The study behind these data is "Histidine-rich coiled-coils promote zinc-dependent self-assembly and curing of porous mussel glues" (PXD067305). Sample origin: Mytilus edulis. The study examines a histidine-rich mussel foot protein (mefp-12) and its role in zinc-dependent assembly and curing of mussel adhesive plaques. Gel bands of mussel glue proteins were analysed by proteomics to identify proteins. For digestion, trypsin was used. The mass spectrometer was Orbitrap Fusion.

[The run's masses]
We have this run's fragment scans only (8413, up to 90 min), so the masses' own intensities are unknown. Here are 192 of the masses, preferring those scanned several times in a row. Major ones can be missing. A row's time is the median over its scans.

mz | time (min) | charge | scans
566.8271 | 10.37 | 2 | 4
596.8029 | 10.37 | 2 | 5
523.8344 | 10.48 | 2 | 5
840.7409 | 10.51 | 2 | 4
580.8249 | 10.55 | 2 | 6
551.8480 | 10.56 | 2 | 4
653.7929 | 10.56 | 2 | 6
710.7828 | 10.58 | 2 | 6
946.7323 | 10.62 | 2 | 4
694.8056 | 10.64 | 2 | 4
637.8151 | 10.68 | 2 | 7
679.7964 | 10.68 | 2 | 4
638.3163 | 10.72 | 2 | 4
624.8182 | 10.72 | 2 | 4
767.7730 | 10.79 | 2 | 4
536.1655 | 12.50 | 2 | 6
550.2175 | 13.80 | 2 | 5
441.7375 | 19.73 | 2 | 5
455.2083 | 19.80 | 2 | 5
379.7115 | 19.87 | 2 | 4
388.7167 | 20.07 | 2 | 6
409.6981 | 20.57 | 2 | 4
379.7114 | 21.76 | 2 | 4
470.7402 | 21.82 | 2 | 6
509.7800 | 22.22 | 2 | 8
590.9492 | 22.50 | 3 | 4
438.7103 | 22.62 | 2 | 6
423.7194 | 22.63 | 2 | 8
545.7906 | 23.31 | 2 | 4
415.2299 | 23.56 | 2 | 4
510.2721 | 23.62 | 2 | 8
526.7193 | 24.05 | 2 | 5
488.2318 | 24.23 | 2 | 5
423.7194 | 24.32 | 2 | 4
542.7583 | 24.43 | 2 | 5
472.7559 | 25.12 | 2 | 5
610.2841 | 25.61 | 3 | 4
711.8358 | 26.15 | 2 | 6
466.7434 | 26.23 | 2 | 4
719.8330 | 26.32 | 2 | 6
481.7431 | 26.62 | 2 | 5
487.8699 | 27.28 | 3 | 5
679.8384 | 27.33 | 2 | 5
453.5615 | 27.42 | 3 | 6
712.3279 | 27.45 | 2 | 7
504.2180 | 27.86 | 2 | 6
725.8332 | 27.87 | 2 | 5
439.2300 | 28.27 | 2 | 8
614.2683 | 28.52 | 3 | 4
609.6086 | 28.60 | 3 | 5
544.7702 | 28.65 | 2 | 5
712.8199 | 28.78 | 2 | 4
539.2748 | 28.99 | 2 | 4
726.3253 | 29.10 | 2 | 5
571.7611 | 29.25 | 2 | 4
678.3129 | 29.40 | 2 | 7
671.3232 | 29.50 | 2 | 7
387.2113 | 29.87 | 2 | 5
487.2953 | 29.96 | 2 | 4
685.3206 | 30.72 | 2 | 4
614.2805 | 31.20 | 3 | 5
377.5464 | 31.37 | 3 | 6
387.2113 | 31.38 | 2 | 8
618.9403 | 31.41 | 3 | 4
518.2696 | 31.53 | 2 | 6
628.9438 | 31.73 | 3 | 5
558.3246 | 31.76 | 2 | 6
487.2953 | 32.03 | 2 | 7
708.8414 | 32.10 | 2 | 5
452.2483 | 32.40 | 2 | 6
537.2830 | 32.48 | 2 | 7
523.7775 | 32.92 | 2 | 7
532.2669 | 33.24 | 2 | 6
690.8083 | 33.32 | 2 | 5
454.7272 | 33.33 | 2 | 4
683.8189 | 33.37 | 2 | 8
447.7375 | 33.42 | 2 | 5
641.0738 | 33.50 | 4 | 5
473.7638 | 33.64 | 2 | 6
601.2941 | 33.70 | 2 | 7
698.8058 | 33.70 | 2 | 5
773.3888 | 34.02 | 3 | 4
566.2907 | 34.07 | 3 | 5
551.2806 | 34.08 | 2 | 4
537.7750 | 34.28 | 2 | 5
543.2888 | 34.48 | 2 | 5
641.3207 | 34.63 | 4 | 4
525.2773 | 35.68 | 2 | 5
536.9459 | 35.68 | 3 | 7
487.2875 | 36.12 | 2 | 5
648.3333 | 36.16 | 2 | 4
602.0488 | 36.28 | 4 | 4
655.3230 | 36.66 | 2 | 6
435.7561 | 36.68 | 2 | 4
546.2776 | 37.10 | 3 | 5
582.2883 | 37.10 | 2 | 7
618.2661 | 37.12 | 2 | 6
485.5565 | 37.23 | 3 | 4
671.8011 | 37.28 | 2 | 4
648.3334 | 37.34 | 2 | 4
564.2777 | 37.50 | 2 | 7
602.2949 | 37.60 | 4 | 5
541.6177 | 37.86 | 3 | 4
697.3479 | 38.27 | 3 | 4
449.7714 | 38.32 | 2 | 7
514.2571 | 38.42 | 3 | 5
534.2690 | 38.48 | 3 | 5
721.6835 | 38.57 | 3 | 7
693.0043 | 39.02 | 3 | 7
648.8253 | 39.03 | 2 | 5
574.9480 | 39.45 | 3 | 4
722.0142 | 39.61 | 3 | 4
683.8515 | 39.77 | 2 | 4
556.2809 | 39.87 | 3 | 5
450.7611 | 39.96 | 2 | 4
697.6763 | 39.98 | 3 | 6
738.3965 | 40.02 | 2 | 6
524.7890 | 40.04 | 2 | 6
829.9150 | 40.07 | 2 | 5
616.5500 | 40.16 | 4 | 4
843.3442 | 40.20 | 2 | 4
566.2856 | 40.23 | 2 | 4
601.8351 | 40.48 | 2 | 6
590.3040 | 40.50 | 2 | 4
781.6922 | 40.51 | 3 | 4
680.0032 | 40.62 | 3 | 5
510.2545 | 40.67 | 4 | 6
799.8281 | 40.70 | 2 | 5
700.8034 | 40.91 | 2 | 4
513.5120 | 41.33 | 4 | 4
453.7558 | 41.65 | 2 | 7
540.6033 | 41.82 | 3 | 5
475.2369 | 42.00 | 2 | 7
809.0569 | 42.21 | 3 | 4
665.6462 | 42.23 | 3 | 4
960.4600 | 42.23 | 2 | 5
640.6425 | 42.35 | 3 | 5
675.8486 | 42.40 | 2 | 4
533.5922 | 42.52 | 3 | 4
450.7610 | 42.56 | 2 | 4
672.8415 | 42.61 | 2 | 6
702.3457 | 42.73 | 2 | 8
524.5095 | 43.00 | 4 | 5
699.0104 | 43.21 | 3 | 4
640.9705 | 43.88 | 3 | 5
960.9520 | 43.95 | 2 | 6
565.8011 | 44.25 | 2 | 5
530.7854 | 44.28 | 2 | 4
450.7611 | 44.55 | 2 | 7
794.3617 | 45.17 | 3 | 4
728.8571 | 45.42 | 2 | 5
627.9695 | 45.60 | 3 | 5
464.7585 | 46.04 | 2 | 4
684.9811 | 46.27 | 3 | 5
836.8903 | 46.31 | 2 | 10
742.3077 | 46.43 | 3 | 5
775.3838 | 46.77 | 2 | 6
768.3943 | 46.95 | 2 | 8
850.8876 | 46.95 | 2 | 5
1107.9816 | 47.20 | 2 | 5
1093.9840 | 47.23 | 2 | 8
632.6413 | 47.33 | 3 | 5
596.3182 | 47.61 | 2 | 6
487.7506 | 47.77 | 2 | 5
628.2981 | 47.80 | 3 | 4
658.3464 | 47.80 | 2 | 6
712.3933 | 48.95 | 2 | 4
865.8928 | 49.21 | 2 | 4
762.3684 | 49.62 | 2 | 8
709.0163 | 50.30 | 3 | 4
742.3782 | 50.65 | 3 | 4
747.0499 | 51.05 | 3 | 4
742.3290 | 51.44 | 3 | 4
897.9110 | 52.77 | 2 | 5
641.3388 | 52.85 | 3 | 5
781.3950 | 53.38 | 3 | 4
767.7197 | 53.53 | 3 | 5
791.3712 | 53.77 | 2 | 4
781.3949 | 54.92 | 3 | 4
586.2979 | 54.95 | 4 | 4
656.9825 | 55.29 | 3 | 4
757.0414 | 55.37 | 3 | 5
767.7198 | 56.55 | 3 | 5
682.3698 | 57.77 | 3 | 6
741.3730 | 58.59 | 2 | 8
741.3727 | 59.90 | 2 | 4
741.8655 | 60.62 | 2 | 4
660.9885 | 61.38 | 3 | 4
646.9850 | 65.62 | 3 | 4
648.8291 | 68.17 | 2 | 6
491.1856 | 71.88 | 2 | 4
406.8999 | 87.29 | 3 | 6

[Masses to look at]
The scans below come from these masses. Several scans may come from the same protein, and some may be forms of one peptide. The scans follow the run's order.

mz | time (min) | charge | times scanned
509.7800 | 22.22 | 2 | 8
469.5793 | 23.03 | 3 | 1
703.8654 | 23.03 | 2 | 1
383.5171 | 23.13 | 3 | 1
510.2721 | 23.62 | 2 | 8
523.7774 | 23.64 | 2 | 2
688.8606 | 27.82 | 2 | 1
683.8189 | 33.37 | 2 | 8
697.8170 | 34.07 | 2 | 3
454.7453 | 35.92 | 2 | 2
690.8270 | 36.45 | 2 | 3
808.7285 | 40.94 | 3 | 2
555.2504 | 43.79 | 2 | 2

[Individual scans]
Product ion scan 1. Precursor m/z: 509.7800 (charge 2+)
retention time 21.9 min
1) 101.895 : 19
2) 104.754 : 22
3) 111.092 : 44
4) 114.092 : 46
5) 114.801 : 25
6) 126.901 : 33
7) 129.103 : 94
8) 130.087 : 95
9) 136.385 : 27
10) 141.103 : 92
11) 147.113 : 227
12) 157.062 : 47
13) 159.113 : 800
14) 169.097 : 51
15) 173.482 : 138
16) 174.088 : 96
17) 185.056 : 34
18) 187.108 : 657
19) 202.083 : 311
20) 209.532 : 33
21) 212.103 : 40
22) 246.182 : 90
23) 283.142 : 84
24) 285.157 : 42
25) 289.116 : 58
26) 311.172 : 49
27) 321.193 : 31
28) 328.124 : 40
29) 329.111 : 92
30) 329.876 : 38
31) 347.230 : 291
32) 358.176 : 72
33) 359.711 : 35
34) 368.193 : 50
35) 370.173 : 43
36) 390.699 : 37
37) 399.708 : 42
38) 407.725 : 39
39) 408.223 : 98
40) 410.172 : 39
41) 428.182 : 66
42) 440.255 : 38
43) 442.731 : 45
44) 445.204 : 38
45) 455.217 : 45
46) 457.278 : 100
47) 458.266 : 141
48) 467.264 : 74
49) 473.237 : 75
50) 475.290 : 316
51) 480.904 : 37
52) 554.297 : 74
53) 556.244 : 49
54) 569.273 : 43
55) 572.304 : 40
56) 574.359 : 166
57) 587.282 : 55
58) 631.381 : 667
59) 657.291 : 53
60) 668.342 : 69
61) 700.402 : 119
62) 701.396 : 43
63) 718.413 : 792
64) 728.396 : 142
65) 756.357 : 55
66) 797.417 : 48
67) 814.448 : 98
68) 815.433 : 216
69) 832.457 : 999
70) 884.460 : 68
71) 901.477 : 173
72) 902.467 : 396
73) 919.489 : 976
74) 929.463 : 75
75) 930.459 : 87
Leading candidate: VSNSGVQTVK (confidence 0.99)
Source protein: Uncharacterized protein (MEDL_48358, A0A8S3TQ41)
Peak identities: 129.10 is y1-H2O+ | 130.09 is y1-NH3+ | 147.11 is y1+ | 159.11 is a2+ | 169.10 is b2-H2O+ | 174.09 is SN-CO internal | 187.11 is b2+ | 202.08 is SN internal | 246.18 is y2+ | 283.14 is b3-H2O+ | 285.16 is GVQ internal | 289.12 is SNS internal | 347.23 is y3+ | 358.18 is NSGV internal | 359.71 is y7++ | 370.17 is b4-H2O+ | 407.73 is y8-H2O++ | 408.22 is y8-NH3++ | 428.18 is b5-NH3+ | 445.20 is b5+ | 457.28 is y4-H2O+ | 458.27 is y4-NH3+ | 475.29 is y4+ | 574.36 is y5+ | 631.38 is y6+ | 700.40 is y7-H2O+ | 718.41 is y7+ | 756.36 is b8-NH3+ | 814.45 is y8-H2O+ | 815.43 is y8-NH3+ | 832.46 is y8+ | 901.48 is y9-H2O+ | 902.47 is y9-NH3+ | 919.49 is y9+

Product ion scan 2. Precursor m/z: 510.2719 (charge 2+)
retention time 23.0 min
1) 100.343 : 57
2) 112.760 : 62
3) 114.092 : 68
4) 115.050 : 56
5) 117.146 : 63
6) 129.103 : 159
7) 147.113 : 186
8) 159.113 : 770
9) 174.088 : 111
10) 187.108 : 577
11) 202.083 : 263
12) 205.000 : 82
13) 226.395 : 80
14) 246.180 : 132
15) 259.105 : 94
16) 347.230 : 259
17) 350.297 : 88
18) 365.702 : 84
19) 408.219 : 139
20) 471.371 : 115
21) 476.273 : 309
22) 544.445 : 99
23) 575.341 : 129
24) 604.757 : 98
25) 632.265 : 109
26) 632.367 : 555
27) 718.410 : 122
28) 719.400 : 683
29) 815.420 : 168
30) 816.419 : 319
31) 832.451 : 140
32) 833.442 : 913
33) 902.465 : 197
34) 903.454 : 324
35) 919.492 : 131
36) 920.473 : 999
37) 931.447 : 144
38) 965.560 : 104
Against scan 1, the neutral mass is about 0.98 Da heavier. The peaks in common include scan 1's b2+, y1+, y2+ and y3+. Moved by the same mass: scan 1's y4+ to 476.27, y5+ to 575.34, y6+ to 632.37, y7+ to 719.40, y8+ to 833.44.
Leading candidate: VSNSGVQ[+0.9840]TVK (confidence 0.99)
Source protein: Uncharacterized protein (MEDL_48358, A0A8S3TQ41)
Peak identities: 129.10 is y1-H2O+ | 147.11 is y1+ | 159.11 is a2+ | 174.09 is SN-CO internal | 187.11 is b2+ | 202.08 is SN internal | 246.18 is y2+ | 259.11 is NSG internal | 347.23 is y3+ | 408.22 is y8-H2O++ | 476.27 is y4+ | 575.34 is y5+ | 632.37 is y6+ | 719.40 is y7+ | 815.42 is y8-H2O+ | 816.42 is y8-NH3+ | 833.44 is y8+ | 902.47 is y9-H2O+ | 903.45 is y9-NH3+ | 920.47 is y9+

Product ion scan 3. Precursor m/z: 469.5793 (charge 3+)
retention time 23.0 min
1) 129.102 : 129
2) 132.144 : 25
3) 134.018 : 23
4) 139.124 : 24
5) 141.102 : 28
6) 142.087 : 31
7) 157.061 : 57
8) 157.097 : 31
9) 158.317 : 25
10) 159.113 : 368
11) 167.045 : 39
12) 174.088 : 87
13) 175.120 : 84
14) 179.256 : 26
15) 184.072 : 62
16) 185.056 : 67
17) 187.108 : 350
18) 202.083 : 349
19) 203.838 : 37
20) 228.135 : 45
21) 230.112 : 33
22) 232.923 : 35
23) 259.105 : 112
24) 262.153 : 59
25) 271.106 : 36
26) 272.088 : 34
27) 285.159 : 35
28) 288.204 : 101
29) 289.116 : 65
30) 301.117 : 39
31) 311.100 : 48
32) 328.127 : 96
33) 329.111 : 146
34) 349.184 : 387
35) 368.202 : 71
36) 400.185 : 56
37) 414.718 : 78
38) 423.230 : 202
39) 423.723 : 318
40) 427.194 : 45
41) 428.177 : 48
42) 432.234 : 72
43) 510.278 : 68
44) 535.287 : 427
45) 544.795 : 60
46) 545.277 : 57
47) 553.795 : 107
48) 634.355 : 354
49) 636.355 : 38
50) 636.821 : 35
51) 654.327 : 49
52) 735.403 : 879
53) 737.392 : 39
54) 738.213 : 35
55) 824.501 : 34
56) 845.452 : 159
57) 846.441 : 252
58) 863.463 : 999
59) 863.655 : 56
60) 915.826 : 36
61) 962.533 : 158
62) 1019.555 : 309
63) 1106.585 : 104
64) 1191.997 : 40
Relative to scan 1, this peptide measures about 388.17 Da heavier. Shared peaks include that scan's b2+. Moved by the same mass: scan 1's y1+ to 535.29 (y4+ here), y2+ to 634.36 (y5+ here), y3+ to 735.40 (y6+ here), y4+ to 863.46 (y7+ here), y5+ to 962.53 (y8+ here).
Leading candidate: VSNSGVQTVK[+58.0055]SSR (confidence 0.75) or something else (confidence 0.25)
Source protein: Uncharacterized protein (MEDL_48358, A0A8S3TQ41), if the peptide is right
Peak identities: 129.10 is GV-CO internal | 157.10 is GV internal | 159.11 is a2+ | 174.09 is SN-CO internal | 175.12 is y1+ | 184.07 is SN-H2O internal | 187.11 is b2+ | 202.08 is SN internal | 228.14 is VQ internal | 259.11 is NSG internal | 262.15 is y2+ | 271.11 is SNS-H2O internal | 285.16 is GVQ internal | 289.12 is SNS internal | 349.18 is y3+ | 368.20 is y6++ | 423.23 is y7-H2O++ | 423.72 is y7-NH3++ | 427.19 is b5-H2O+ | 428.18 is b5-NH3+ | 432.23 is y7++ | 510.28 is y9++ | 535.29 is y4+ | 544.80 is y10-H2O++ | 545.28 is y10-NH3++ | 553.80 is y10++ | 634.36 is y5+ | 654.33 is y12++ | 735.40 is y6+ | 845.45 is y7-H2O+ | 846.44 is y7-NH3+ | 863.46 is y7+ | 962.53 is y8+ | 1019.56 is y9+ | 1106.59 is y10+

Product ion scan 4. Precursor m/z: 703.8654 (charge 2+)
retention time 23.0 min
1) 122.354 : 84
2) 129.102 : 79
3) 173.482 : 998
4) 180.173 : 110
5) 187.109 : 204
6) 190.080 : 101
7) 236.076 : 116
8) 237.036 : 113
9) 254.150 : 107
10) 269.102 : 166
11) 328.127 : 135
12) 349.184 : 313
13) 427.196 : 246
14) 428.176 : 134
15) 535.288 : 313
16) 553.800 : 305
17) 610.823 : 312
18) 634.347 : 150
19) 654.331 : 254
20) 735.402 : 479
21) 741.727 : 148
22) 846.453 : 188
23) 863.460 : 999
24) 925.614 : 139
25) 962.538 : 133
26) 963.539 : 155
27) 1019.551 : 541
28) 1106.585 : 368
Compared with scan 1, this peptide measures about 388.17 Da heavier. The peaks in common include that scan's b2+. Shifted by that mass: scan 1's y1+ to 535.29 (y4+ here), y2+ to 634.35 (y5+ here), y3+ to 735.40 (y6+ here), y4+ to 863.46 (y7+ here), y5+ to 962.54 (y8+ here).
Leading candidate: VSNSGVQTVK[+58.0055]SSR (confidence 0.75) or something else (confidence 0.25)
Source protein: Uncharacterized protein (MEDL_48358, A0A8S3TQ41), if the peptide is right
Peak identities: 187.11 is b2+ | 349.18 is y3+ | 427.20 is b5-H2O+ | 428.18 is b5-NH3+ | 535.29 is y4+ | 553.80 is y10++ | 610.82 is y11++ | 634.35 is y5+ | 654.33 is y12++ | 735.40 is y6+ | 863.46 is y7+ | 962.54 is y8+ | 963.54 is y8+ M+1 | 1019.55 is y9+ | 1106.59 is y10+

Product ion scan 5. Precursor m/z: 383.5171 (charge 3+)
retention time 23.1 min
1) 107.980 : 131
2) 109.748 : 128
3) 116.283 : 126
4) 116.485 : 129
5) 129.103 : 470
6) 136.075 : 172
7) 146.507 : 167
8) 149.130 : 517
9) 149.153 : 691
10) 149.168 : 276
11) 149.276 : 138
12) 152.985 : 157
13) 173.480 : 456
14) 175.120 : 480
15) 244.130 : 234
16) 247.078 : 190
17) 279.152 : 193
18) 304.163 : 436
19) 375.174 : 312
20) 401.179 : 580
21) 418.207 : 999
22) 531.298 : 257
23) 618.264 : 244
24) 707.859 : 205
Leading candidate: KDMQDLNER (confidence 0.98)
Source protein: Uncharacterized protein (MEDL_48358, A0A8S3TQ41)
Peak identities: 175.12 is y1+ | 244.13 is b2+ | 247.08 is DM internal | 304.16 is y2+ | 375.17 is b3+ | 401.18 is y3-NH3+ | 418.21 is y3+ | 531.30 is y4+ | 618.26 is b5+

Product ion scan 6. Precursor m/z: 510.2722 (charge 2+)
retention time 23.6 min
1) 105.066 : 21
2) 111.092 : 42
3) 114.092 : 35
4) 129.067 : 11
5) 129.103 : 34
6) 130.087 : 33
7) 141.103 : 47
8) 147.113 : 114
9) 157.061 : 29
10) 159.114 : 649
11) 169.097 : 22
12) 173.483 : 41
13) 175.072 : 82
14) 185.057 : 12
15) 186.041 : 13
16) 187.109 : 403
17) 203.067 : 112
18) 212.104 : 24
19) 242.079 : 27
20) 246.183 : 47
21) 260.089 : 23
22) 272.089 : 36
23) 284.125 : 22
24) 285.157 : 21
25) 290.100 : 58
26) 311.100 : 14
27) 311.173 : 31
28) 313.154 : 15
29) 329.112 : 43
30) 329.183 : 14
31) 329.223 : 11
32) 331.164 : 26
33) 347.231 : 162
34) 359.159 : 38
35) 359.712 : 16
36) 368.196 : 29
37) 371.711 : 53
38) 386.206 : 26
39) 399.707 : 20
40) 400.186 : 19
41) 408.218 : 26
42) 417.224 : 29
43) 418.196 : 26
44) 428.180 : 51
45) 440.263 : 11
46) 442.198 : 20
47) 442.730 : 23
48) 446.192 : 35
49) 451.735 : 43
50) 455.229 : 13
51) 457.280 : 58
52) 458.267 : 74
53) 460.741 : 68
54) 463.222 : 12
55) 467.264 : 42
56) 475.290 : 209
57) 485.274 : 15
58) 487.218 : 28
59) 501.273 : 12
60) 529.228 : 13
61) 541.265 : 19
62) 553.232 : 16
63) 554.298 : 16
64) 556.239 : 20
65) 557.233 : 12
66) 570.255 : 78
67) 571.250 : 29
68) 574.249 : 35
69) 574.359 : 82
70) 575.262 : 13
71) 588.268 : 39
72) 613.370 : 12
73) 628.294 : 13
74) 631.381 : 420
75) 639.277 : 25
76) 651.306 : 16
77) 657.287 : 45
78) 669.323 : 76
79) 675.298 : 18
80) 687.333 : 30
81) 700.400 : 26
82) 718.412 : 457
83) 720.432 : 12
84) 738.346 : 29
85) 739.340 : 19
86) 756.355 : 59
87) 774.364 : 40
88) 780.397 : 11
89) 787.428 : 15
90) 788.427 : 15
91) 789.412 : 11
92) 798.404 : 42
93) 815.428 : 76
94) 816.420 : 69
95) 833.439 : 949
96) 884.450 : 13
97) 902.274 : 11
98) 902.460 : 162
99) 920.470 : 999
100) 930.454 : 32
Same precursor as scan 2. A modification may sit on another residue here, which would move the fragments between the two sites. Recurring here: scan 2's b2+, y1+, y2+, y3+, y8+ and y9+.
Leading candidate: VSN[+0.9840]SGVQTVK (confidence 0.99)
Source protein: Uncharacterized protein (MEDL_48358, A0A8S3TQ41)
Peak identities: 129.10 is y1-H2O+ | 130.09 is y1-NH3+ | 147.11 is y1+ | 159.11 is a2+ | 169.10 is b2-H2O+ | 175.07 is SN[+0.9840]-CO internal | 185.06 is SN[+0.9840]-H2O internal | 187.11 is b2+ | 203.07 is SN[+0.9840] internal | 242.08 is N[+0.9840]SG-H2O internal | 246.18 is y2+ | 260.09 is N[+0.9840]SG internal | 272.09 is SN[+0.9840]S-H2O internal | 284.13 is b3-H2O+ | 285.16 is GVQ internal | 290.10 is SN[+0.9840]S internal | 311.17 is VQT-H2O internal | 329.18 is VQT internal | 329.22 is y3-H2O+ | 347.23 is y3+ | 359.16 is N[+0.9840]SGV internal | 359.71 is y7++ | 386.21 is GVQT internal | 408.22 is y8-H2O++ | 417.22 is y8++ | 418.20 is a5+ | 428.18 is b5-H2O+ | 446.19 is b5+ | 451.74 is y9-H2O++ | 457.28 is y4-H2O+ | 458.27 is y4-NH3+ | 460.74 is y9++ | 475.29 is y4+ | 501.27 is parent-H2O++ | 574.36 is y5+ | 613.37 is y6-H2O+ | 631.38 is y6+ | 700.40 is y7-H2O+ | 718.41 is y7+ | 756.36 is b8-H2O+ | 774.36 is b8+ | 815.43 is y8-H2O+ | 816.42 is y8-NH3+ | 833.44 is y8+ | 902.46 is y9-H2O+ | 920.47 is y9+

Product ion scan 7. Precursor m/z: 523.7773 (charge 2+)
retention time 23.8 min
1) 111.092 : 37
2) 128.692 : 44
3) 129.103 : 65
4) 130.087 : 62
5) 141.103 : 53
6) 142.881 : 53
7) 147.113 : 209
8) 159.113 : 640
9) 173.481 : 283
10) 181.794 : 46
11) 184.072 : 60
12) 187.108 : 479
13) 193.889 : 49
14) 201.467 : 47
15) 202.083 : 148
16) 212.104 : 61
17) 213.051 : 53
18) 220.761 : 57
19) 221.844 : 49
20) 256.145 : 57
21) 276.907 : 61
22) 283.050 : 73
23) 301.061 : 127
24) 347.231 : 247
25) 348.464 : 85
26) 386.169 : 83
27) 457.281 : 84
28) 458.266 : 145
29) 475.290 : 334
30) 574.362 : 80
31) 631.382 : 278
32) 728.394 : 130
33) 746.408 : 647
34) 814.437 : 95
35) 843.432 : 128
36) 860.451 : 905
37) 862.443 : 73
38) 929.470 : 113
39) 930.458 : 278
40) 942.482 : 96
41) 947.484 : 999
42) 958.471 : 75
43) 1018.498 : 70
Compared with scan 1, this peptide measures about 27.99 Da heavier. The peaks in common include scan 1's b2+, y1+, y3+, y4+, y5+ and y6+. Shifted by that mass: that scan's y7+ to 746.41, y8+ to 860.45, y9+ to 947.48.
Leading candidate: VSNS[+27.9949]GVQTVK (confidence 0.90)
Source protein: Uncharacterized protein (MEDL_48358, A0A8S3TQ41)
Peak identities: 129.10 is y1-H2O+ | 130.09 is y1-NH3+ | 147.11 is y1+ | 159.11 is a2+ | 184.07 is SN-H2O internal | 187.11 is b2+ | 202.08 is SN internal | 347.23 is y3+ | 386.17 is NS[+27.9949]GV internal | 457.28 is y4-H2O+ | 458.27 is y4-NH3+ | 475.29 is y4+ | 574.36 is y5+ | 631.38 is y6+ | 728.39 is y7-H2O+ | 746.41 is y7+ | 843.43 is y8-NH3+ | 860.45 is y8+ | 929.47 is y9-H2O+ | 930.46 is y9-NH3+ | 947.48 is y9+

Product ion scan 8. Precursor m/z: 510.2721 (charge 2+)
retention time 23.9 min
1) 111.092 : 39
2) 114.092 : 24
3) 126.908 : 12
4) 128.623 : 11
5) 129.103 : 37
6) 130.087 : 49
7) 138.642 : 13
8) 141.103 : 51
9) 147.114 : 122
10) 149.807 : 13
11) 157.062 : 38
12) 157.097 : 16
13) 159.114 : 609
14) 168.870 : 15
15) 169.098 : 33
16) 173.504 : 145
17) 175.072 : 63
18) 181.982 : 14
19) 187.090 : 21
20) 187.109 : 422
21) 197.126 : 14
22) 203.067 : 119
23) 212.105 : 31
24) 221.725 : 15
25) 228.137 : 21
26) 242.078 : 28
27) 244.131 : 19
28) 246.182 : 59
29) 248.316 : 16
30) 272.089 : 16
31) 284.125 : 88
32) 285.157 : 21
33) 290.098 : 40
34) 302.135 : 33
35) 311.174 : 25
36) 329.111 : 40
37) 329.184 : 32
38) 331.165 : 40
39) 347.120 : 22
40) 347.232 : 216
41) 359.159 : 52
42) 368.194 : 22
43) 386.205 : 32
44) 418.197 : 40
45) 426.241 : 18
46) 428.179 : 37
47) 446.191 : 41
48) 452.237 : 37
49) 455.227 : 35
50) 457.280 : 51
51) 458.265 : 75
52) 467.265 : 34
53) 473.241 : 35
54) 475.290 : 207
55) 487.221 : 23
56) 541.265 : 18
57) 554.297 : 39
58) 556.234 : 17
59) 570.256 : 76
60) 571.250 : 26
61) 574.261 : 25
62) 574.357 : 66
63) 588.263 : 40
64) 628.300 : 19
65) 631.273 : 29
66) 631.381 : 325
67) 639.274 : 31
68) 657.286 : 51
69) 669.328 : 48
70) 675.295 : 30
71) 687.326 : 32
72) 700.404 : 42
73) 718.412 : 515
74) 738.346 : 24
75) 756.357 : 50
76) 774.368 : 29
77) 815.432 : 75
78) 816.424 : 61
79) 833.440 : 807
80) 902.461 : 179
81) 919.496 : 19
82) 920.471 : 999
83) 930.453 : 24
The same precursor as scan 6 and at about the same time. Recurring here: that scan's y2+, y3+, y4+, y5+, y6+, y7+, y8+ and y9+.
Leading candidate: VSN[+0.9840]SGVQTVK (confidence 0.99)
Source protein: Uncharacterized protein (MEDL_48358, A0A8S3TQ41)
Peak identities: 129.10 is y1-H2O+ | 130.09 is y1-NH3+ | 147.11 is y1+ | 157.10 is GV internal | 159.11 is a2+ | 169.10 is b2-H2O+ | 175.07 is SN[+0.9840]-CO internal | 187.11 is b2+ | 203.07 is SN[+0.9840] internal | 228.14 is VQ internal | 244.13 is SGV internal | 246.18 is y2+ | 272.09 is SN[+0.9840]S-H2O internal | 284.13 is b3-H2O+ | 285.16 is GVQ internal | 290.10 is SN[+0.9840]S internal | 302.14 is b3+ | 311.17 is VQT-H2O internal | 329.18 is VQT internal | 347.12 is SN[+0.9840]SG internal | 347.23 is y3+ | 359.16 is N[+0.9840]SGV internal | 386.21 is GVQT internal | 418.20 is a5+ | 428.18 is b5-H2O+ | 446.19 is b5+ | 457.28 is y4-H2O+ | 458.27 is y4-NH3+ | 475.29 is y4+ | 574.36 is y5+ | 631.38 is y6+ | 700.40 is y7-H2O+ | 718.41 is y7+ | 756.36 is b8-H2O+ | 774.37 is b8+ | 815.43 is y8-H2O+ | 833.44 is y8+ | 902.46 is y9-H2O+ | 920.47 is y9+

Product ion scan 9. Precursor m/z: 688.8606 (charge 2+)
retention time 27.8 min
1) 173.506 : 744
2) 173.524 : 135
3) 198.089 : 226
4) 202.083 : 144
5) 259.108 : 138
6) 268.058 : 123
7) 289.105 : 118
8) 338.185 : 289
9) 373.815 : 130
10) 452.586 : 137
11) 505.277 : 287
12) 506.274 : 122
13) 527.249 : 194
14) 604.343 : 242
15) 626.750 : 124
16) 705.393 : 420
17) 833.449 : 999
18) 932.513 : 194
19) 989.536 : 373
Against scan 1, the neutral mass is about 358.16 Da heavier. Shifted by that mass: that scan's y1+ to 505.28 (y4+ here), y2+ to 604.34 (y5+ here), y3+ to 705.39 (y6+ here), y4+ to 833.45 (y7+ here), y5+ to 932.51 (y8+ here).
Leading candidate: VSNSGVQTVK[+27.9949]SSR (confidence 0.55) or VSNSGVQTVKS[+27.9949]SR (confidence 0.15) or VSNSGVQTVKSS[+27.9949]R (confidence 0.15)
Source protein: Uncharacterized protein (MEDL_48358, A0A8S3TQ41)
Peak identities for the first candidate: 202.08 is SN internal | 505.28 is y4+ | 527.25 is b6-NH3+ | 604.34 is y5+ | 705.39 is y6+ | 833.45 is y7+ | 932.51 is y8+ | 989.54 is y9+

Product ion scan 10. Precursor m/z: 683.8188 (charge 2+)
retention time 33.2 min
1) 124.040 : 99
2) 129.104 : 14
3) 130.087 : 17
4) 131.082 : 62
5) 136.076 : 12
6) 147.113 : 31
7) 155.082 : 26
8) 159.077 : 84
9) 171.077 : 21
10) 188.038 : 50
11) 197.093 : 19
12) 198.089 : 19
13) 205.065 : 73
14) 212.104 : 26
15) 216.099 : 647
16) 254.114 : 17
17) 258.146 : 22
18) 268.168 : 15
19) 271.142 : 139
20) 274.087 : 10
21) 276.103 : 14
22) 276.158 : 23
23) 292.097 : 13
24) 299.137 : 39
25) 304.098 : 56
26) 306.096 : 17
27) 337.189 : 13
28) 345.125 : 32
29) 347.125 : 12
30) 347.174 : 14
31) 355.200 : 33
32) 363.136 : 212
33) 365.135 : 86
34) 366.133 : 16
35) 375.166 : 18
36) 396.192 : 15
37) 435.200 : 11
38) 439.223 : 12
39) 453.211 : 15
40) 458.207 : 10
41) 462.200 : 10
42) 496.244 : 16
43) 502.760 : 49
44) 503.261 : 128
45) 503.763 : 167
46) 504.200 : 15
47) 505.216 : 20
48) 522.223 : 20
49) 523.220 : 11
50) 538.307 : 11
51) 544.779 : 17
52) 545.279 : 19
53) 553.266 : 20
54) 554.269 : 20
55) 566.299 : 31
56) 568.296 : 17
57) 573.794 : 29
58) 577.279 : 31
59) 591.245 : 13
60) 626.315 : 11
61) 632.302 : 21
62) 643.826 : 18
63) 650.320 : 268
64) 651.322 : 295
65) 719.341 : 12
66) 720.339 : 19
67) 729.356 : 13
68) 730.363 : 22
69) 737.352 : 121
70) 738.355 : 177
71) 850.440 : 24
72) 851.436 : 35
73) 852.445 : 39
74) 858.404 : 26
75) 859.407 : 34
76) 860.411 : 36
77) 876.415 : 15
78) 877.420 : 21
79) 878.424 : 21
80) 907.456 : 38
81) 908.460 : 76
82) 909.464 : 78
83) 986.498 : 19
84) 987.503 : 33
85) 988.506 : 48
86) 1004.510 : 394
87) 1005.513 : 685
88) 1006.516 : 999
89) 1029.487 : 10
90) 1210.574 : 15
Leading candidate: SAGM[+15.9949]PGLSPGGYEK (confidence 0.99)
Source protein: Uncharacterized protein (MEDL_48358, A0A8S3TQ41)
Peak identities: 129.10 is y1-H2O+ | 130.09 is y1-NH3+ | 131.08 is a2+ | 136.08 is Y immonium | 147.11 is y1+ | 159.08 is b2+ | 198.09 is b3-H2O+ | 212.10 is PGG internal | 216.10 is b3+ | 258.15 is y2-H2O+ | 268.17 is PGL internal | 276.10 is AGM[+15.9949] internal | 276.16 is y2+ | 299.14 is b4-CH4SO+ | 345.13 is b4-H2O+ | 355.20 is PGLS internal | 363.14 is b4+ | 375.17 is PGGY internal | 396.19 is b5-CH4SO+ | 439.22 is y3+ | 453.21 is b6-CH4SO+ | 496.24 is y4+ | 502.76 is y10++ | 553.27 is y5+ | 566.30 is b7-CH4SO+ | 632.30 is y6-H2O+ | 650.32 is y6+ | 719.34 is y7-H2O+ | 737.35 is y7+ | 850.44 is y8+ | 907.46 is y9+ | 986.50 is y10-H2O+ | 1004.51 is y10+

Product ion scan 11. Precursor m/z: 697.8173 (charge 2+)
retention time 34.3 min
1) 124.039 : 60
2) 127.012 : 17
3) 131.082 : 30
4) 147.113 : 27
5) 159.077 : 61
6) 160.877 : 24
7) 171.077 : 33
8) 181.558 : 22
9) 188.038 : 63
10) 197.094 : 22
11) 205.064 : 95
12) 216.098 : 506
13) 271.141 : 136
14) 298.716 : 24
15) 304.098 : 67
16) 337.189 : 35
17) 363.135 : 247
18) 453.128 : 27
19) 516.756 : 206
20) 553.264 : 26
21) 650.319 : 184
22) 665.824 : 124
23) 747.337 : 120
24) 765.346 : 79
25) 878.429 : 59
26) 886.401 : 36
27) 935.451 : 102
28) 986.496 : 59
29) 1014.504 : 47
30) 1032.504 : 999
Compared with scan 10, the neutral mass is about 28.00 Da heavier. The peaks in common include scan 10's b2+, b3+, b4+, y1+, y5+ and y6+. Moved by the same mass, divided by the ion's charge: that scan's y7+ to 765.35, y8+ to 878.43, y9+ to 935.45, y10+ to 1032.50, y10++ to 516.76.
Leading candidate: SAGM[+15.9949]PGLS[+27.9949]PGGYEK (confidence 0.90)
Source protein: Uncharacterized protein (MEDL_48358, A0A8S3TQ41)
Peak identities: 131.08 is a2+ | 147.11 is y1+ | 159.08 is b2+ | 205.06 is GM[+15.9949] internal | 216.10 is b3+ | 363.14 is b4+ | 516.76 is y10++ | 553.26 is y5+ | 650.32 is y6+ | 665.82 is parent-CH4SO++ | 747.34 is y7-H2O+ | 765.35 is y7+ | 878.43 is y8+ | 935.45 is y9+ | 1032.50 is y10+

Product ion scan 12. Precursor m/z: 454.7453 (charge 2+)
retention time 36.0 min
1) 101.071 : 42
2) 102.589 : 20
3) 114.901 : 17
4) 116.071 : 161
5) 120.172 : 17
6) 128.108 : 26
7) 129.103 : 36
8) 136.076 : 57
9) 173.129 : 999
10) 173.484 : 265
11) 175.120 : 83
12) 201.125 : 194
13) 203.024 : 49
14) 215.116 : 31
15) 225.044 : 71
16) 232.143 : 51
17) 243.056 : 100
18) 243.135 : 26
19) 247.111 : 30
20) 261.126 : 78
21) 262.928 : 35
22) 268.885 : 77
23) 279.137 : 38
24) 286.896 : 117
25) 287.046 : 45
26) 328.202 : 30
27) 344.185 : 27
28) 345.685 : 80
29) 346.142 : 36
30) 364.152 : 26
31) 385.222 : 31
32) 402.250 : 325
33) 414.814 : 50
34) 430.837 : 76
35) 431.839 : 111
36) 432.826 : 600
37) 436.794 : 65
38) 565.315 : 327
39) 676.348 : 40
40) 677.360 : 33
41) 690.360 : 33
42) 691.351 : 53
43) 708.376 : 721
Leading candidate: TVE[+14.0157]YGIGR (confidence 0.90)
Source protein: Uncharacterized protein (MEDL_48358, A0A8S3TQ41)
Peak identities: 136.08 is Y immonium | 173.13 is a2+ | 175.12 is y1+ | 201.13 is b2+ | 215.12 is y2-NH3+ | 232.14 is y2+ | 243.14 is VE[+14.0157] internal | 328.20 is y3-NH3+ | 344.19 is b3+ | 345.69 is y6-H2O++ | 346.14 is E[+14.0157]YG-H2O internal | 364.15 is E[+14.0157]YG internal | 385.22 is y4-NH3+ | 402.25 is y4+ | 565.32 is y5+ | 677.36 is b6+ | 690.36 is y6-H2O+ | 691.35 is y6-NH3+ | 708.38 is y6+

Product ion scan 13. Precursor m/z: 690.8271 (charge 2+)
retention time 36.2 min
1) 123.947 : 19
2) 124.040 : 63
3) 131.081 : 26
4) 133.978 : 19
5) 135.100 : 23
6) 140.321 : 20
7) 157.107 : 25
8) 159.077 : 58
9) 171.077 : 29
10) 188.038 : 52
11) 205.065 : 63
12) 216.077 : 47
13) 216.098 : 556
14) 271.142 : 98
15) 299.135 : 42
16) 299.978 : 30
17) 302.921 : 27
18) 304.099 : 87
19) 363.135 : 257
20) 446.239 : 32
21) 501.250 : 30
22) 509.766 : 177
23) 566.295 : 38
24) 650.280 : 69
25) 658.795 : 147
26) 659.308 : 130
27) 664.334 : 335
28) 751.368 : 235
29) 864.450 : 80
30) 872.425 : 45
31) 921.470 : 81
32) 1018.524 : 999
Against scan 10, the neutral mass is about 14.02 Da heavier. Shared peaks include that scan's b2+, b3+ and b4+. Shifted by that mass: scan 10's y6+ to 664.33, y7+ to 751.37, y8+ to 864.45, y9+ to 921.47, y10+ to 1018.52.
Leading candidate: SAGM[+15.9949]PGLSPGGYE[+14.0157]K (confidence 0.85) or something else (confidence 0.15)
Source protein: Uncharacterized protein (MEDL_48358, A0A8S3TQ41)
Peak identities: 131.08 is a2+ | 159.08 is b2+ | 205.07 is GM[+15.9949] internal | 216.10 is b3+ | 299.14 is b4-CH4SO+ | 363.14 is b4+ | 501.25 is y10-NH3++ | 509.77 is y10++ | 566.30 is b7-CH4SO+ | 664.33 is y6+ | 751.37 is y7+ | 864.45 is y8+ | 921.47 is y9+ | 1018.52 is y10+

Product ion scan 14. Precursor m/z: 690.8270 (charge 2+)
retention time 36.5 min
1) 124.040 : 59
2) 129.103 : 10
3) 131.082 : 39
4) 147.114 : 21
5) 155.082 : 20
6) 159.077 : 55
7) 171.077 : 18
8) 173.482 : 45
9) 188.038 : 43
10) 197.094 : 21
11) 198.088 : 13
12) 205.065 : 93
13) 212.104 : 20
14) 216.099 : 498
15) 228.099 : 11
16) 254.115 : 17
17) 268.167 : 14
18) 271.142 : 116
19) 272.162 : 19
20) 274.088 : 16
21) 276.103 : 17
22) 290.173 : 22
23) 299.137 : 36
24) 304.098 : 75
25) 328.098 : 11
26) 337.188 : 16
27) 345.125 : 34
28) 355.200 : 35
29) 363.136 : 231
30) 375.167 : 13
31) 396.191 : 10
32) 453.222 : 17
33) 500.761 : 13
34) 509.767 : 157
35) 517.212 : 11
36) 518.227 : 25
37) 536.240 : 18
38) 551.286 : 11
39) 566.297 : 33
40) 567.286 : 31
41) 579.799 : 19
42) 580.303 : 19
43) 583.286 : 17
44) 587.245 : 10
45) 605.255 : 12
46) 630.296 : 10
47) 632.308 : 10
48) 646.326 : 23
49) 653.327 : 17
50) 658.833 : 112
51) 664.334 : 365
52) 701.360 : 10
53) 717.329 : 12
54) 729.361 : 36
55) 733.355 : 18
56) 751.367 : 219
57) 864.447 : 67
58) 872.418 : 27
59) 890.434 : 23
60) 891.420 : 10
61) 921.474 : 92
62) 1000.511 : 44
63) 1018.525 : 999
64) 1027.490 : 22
Same precursor as scan 13 and at about the same time. Shared peaks include that scan's b3+, b4+, y6+, y7+, y8+, y9+, y10+ and y10++.
Leading candidate: SAGM[+15.9949]PGLSPGGYE[+14.0157]K (confidence 0.90)
Source protein: Uncharacterized protein (MEDL_48358, A0A8S3TQ41)
Peak identities: 129.10 is y1-H2O+ | 131.08 is a2+ | 147.11 is y1+ | 155.08 is PG internal | 159.08 is b2+ | 198.09 is b3-H2O+ | 205.07 is GM[+15.9949] internal | 212.10 is PGG internal | 216.10 is b3+ | 268.17 is PGL internal | 272.16 is y2-H2O+ | 276.10 is AGM[+15.9949] internal | 290.17 is y2+ | 299.14 is b4-CH4SO+ | 345.13 is b4-H2O+ | 355.20 is PGLS internal | 363.14 is b4+ | 375.17 is PGGY internal | 396.19 is b5-CH4SO+ | 500.76 is y10-H2O++ | 509.77 is y10++ | 517.21 is b6+ | 518.23 is PGGYE[+14.0157] internal | 551.29 is y11-CH4SO++ | 566.30 is b7-CH4SO+ | 567.29 is y5+ | 583.29 is y11++ | 630.30 is b7+ | 646.33 is y6-H2O+ | 653.33 is b8-CH4SO+ | 658.83 is parent-CH4SO++ | 664.33 is y6+ | 717.33 is b8+ | 733.36 is y7-H2O+ | 751.37 is y7+ | 864.45 is y8+ | 921.47 is y9+ | 1000.51 is y10-H2O+ | 1018.53 is y10+ | 1027.49 is b12-CH4SO+

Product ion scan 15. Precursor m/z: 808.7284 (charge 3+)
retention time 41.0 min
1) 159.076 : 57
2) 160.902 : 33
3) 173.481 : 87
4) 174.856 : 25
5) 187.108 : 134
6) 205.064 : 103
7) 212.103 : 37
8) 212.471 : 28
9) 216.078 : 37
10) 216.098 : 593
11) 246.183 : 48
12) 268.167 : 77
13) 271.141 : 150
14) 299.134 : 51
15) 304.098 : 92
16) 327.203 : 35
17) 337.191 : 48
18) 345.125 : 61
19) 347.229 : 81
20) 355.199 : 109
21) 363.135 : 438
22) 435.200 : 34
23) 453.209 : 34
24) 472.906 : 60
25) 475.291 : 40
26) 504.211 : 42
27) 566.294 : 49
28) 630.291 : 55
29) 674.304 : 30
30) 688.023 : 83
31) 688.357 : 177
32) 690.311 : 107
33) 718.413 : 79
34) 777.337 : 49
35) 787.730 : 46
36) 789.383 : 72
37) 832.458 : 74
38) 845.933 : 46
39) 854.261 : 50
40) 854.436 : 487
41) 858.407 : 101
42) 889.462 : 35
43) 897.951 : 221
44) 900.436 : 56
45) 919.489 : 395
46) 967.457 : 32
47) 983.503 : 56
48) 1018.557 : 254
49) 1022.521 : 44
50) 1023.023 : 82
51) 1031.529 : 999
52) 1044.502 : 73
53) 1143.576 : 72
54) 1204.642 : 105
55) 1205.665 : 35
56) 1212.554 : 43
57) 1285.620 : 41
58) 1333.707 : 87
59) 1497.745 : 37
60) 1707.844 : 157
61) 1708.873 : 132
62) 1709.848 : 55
Relative to scan 10, this peptide measures about 1057.54 Da heavier. Shared peaks include that scan's b2+, b3+ and b4+. Moved by the same mass, divided by the ion's charge: scan 10's y1+ to 1204.64 (y11+ here), y2+ to 1333.71 (y12+ here), y6+ to 1707.84 (y16+ here), y10++ to 1031.53 (y20++ here).
Leading candidate: SAGM[+15.9949]PGLSPGGYEK[+58.0055]VSNSGVQTVK (confidence 0.75) or something else (confidence 0.25)
Source protein: Uncharacterized protein (MEDL_48358, A0A8S3TQ41), if the peptide is right
Peak identities: 159.08 is b2+ | 187.11 is VS internal | 205.06 is GM[+15.9949] internal | 212.10 is PGG internal | 216.10 is b3+ | 246.18 is y2+ | 268.17 is PGL internal | 299.13 is b4-CH4SO+ | 345.13 is b4-H2O+ | 347.23 is y3+ | 355.20 is PGLS internal | 363.14 is b4+ | 453.21 is b6-CH4SO+ | 475.29 is y4+ | 504.21 is PGGYE internal | 566.29 is b7-CH4SO+ | 630.29 is b7+ | 690.31 is PGGYEK[+58.0055] internal | 718.41 is y7+ | 832.46 is y8+ | 845.93 is y16-NH3++ | 854.44 is y16++ | 897.95 is y17++ | 919.49 is y9+ | 1018.56 is y10+ | 1022.52 is y20-H2O++ | 1023.02 is y20-NH3++ | 1031.53 is y20++ | 1204.64 is y11+ | 1333.71 is y12+ | 1707.84 is y16+

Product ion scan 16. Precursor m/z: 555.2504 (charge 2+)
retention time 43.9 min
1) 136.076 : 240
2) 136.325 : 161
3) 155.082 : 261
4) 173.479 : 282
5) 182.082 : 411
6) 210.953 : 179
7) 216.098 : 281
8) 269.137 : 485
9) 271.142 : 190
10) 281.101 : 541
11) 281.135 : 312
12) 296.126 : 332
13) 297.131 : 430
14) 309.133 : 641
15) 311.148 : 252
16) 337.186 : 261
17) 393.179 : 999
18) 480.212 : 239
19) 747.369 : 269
Against scan 10, this peptide measures about 257.14 Da lighter. Recurring here: scan 10's b3+. Moved by the same mass: that scan's y3+ to 182.08 (y1+ here), y5+ to 296.13 (y3+ here), y6+ to 393.18 (y4+ here), y7+ to 480.21 (y5+ here), y10+ to 747.37 (y8+ here).
Leading candidate: SAGM[+15.9949]PGLSPGGY (confidence 0.98)
Source protein: Uncharacterized protein (MEDL_48358, A0A8S3TQ41)
Peak identities: 136.08 is Y immonium | 155.08 is PG internal | 182.08 is y1+ | 216.10 is b3+ | 296.13 is y3+ | 393.18 is y4+ | 480.21 is y5+ | 747.37 is y8+

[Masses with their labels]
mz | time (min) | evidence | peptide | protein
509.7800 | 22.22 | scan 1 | VSNSGVQTVK | Uncharacterized protein (A0A8S3TQ41)
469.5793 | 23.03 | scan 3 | VSNSGVQTVK[+58.0055]SSR (uncertain) | Uncharacterized protein (A0A8S3TQ41), if the peptide is right
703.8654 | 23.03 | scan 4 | VSNSGVQTVK[+58.0055]SSR (uncertain) | Uncharacterized protein (A0A8S3TQ41), if the peptide is right
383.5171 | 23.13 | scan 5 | KDMQDLNER | Uncharacterized protein (A0A8S3TQ41)
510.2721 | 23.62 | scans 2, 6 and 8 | VSN[+0.9840]SGVQTVK | Uncharacterized protein (A0A8S3TQ41)
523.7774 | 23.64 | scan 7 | VSNS[+27.9949]GVQTVK | Uncharacterized protein (A0A8S3TQ41)
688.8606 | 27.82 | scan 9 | VSNSGVQTVK[+27.9949]SSR (site uncertain) | Uncharacterized protein (A0A8S3TQ41)
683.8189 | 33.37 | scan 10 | SAGM[+15.9949]PGLSPGGYEK | Uncharacterized protein (A0A8S3TQ41)
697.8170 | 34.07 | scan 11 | SAGM[+15.9949]PGLS[+27.9949]PGGYEK | Uncharacterized protein (A0A8S3TQ41)
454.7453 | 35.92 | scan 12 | TVE[+14.0157]YGIGR | Uncharacterized protein (A0A8S3TQ41)
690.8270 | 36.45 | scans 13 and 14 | SAGM[+15.9949]PGLSPGGYE[+14.0157]K | Uncharacterized protein (A0A8S3TQ41)
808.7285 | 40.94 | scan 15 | SAGM[+15.9949]PGLSPGGYEK[+58.0055]VSNSGVQTVK (uncertain) | Uncharacterized protein (A0A8S3TQ41), if the peptide is right
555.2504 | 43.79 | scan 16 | SAGM[+15.9949]PGLSPGGY | Uncharacterized protein (A0A8S3TQ41)

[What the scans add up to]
- Scans 1, 2, 5, 6, 7, 8, 9, 10, 11, 12, 13, 14 and 16: 6 peptides of Uncharacterized protein (MEDL_48358, A0A8S3TQ41). These scans cover residues 70-104 and 109-117 of its 1320 residues. Scans 3, 4 and 15 may belong here too.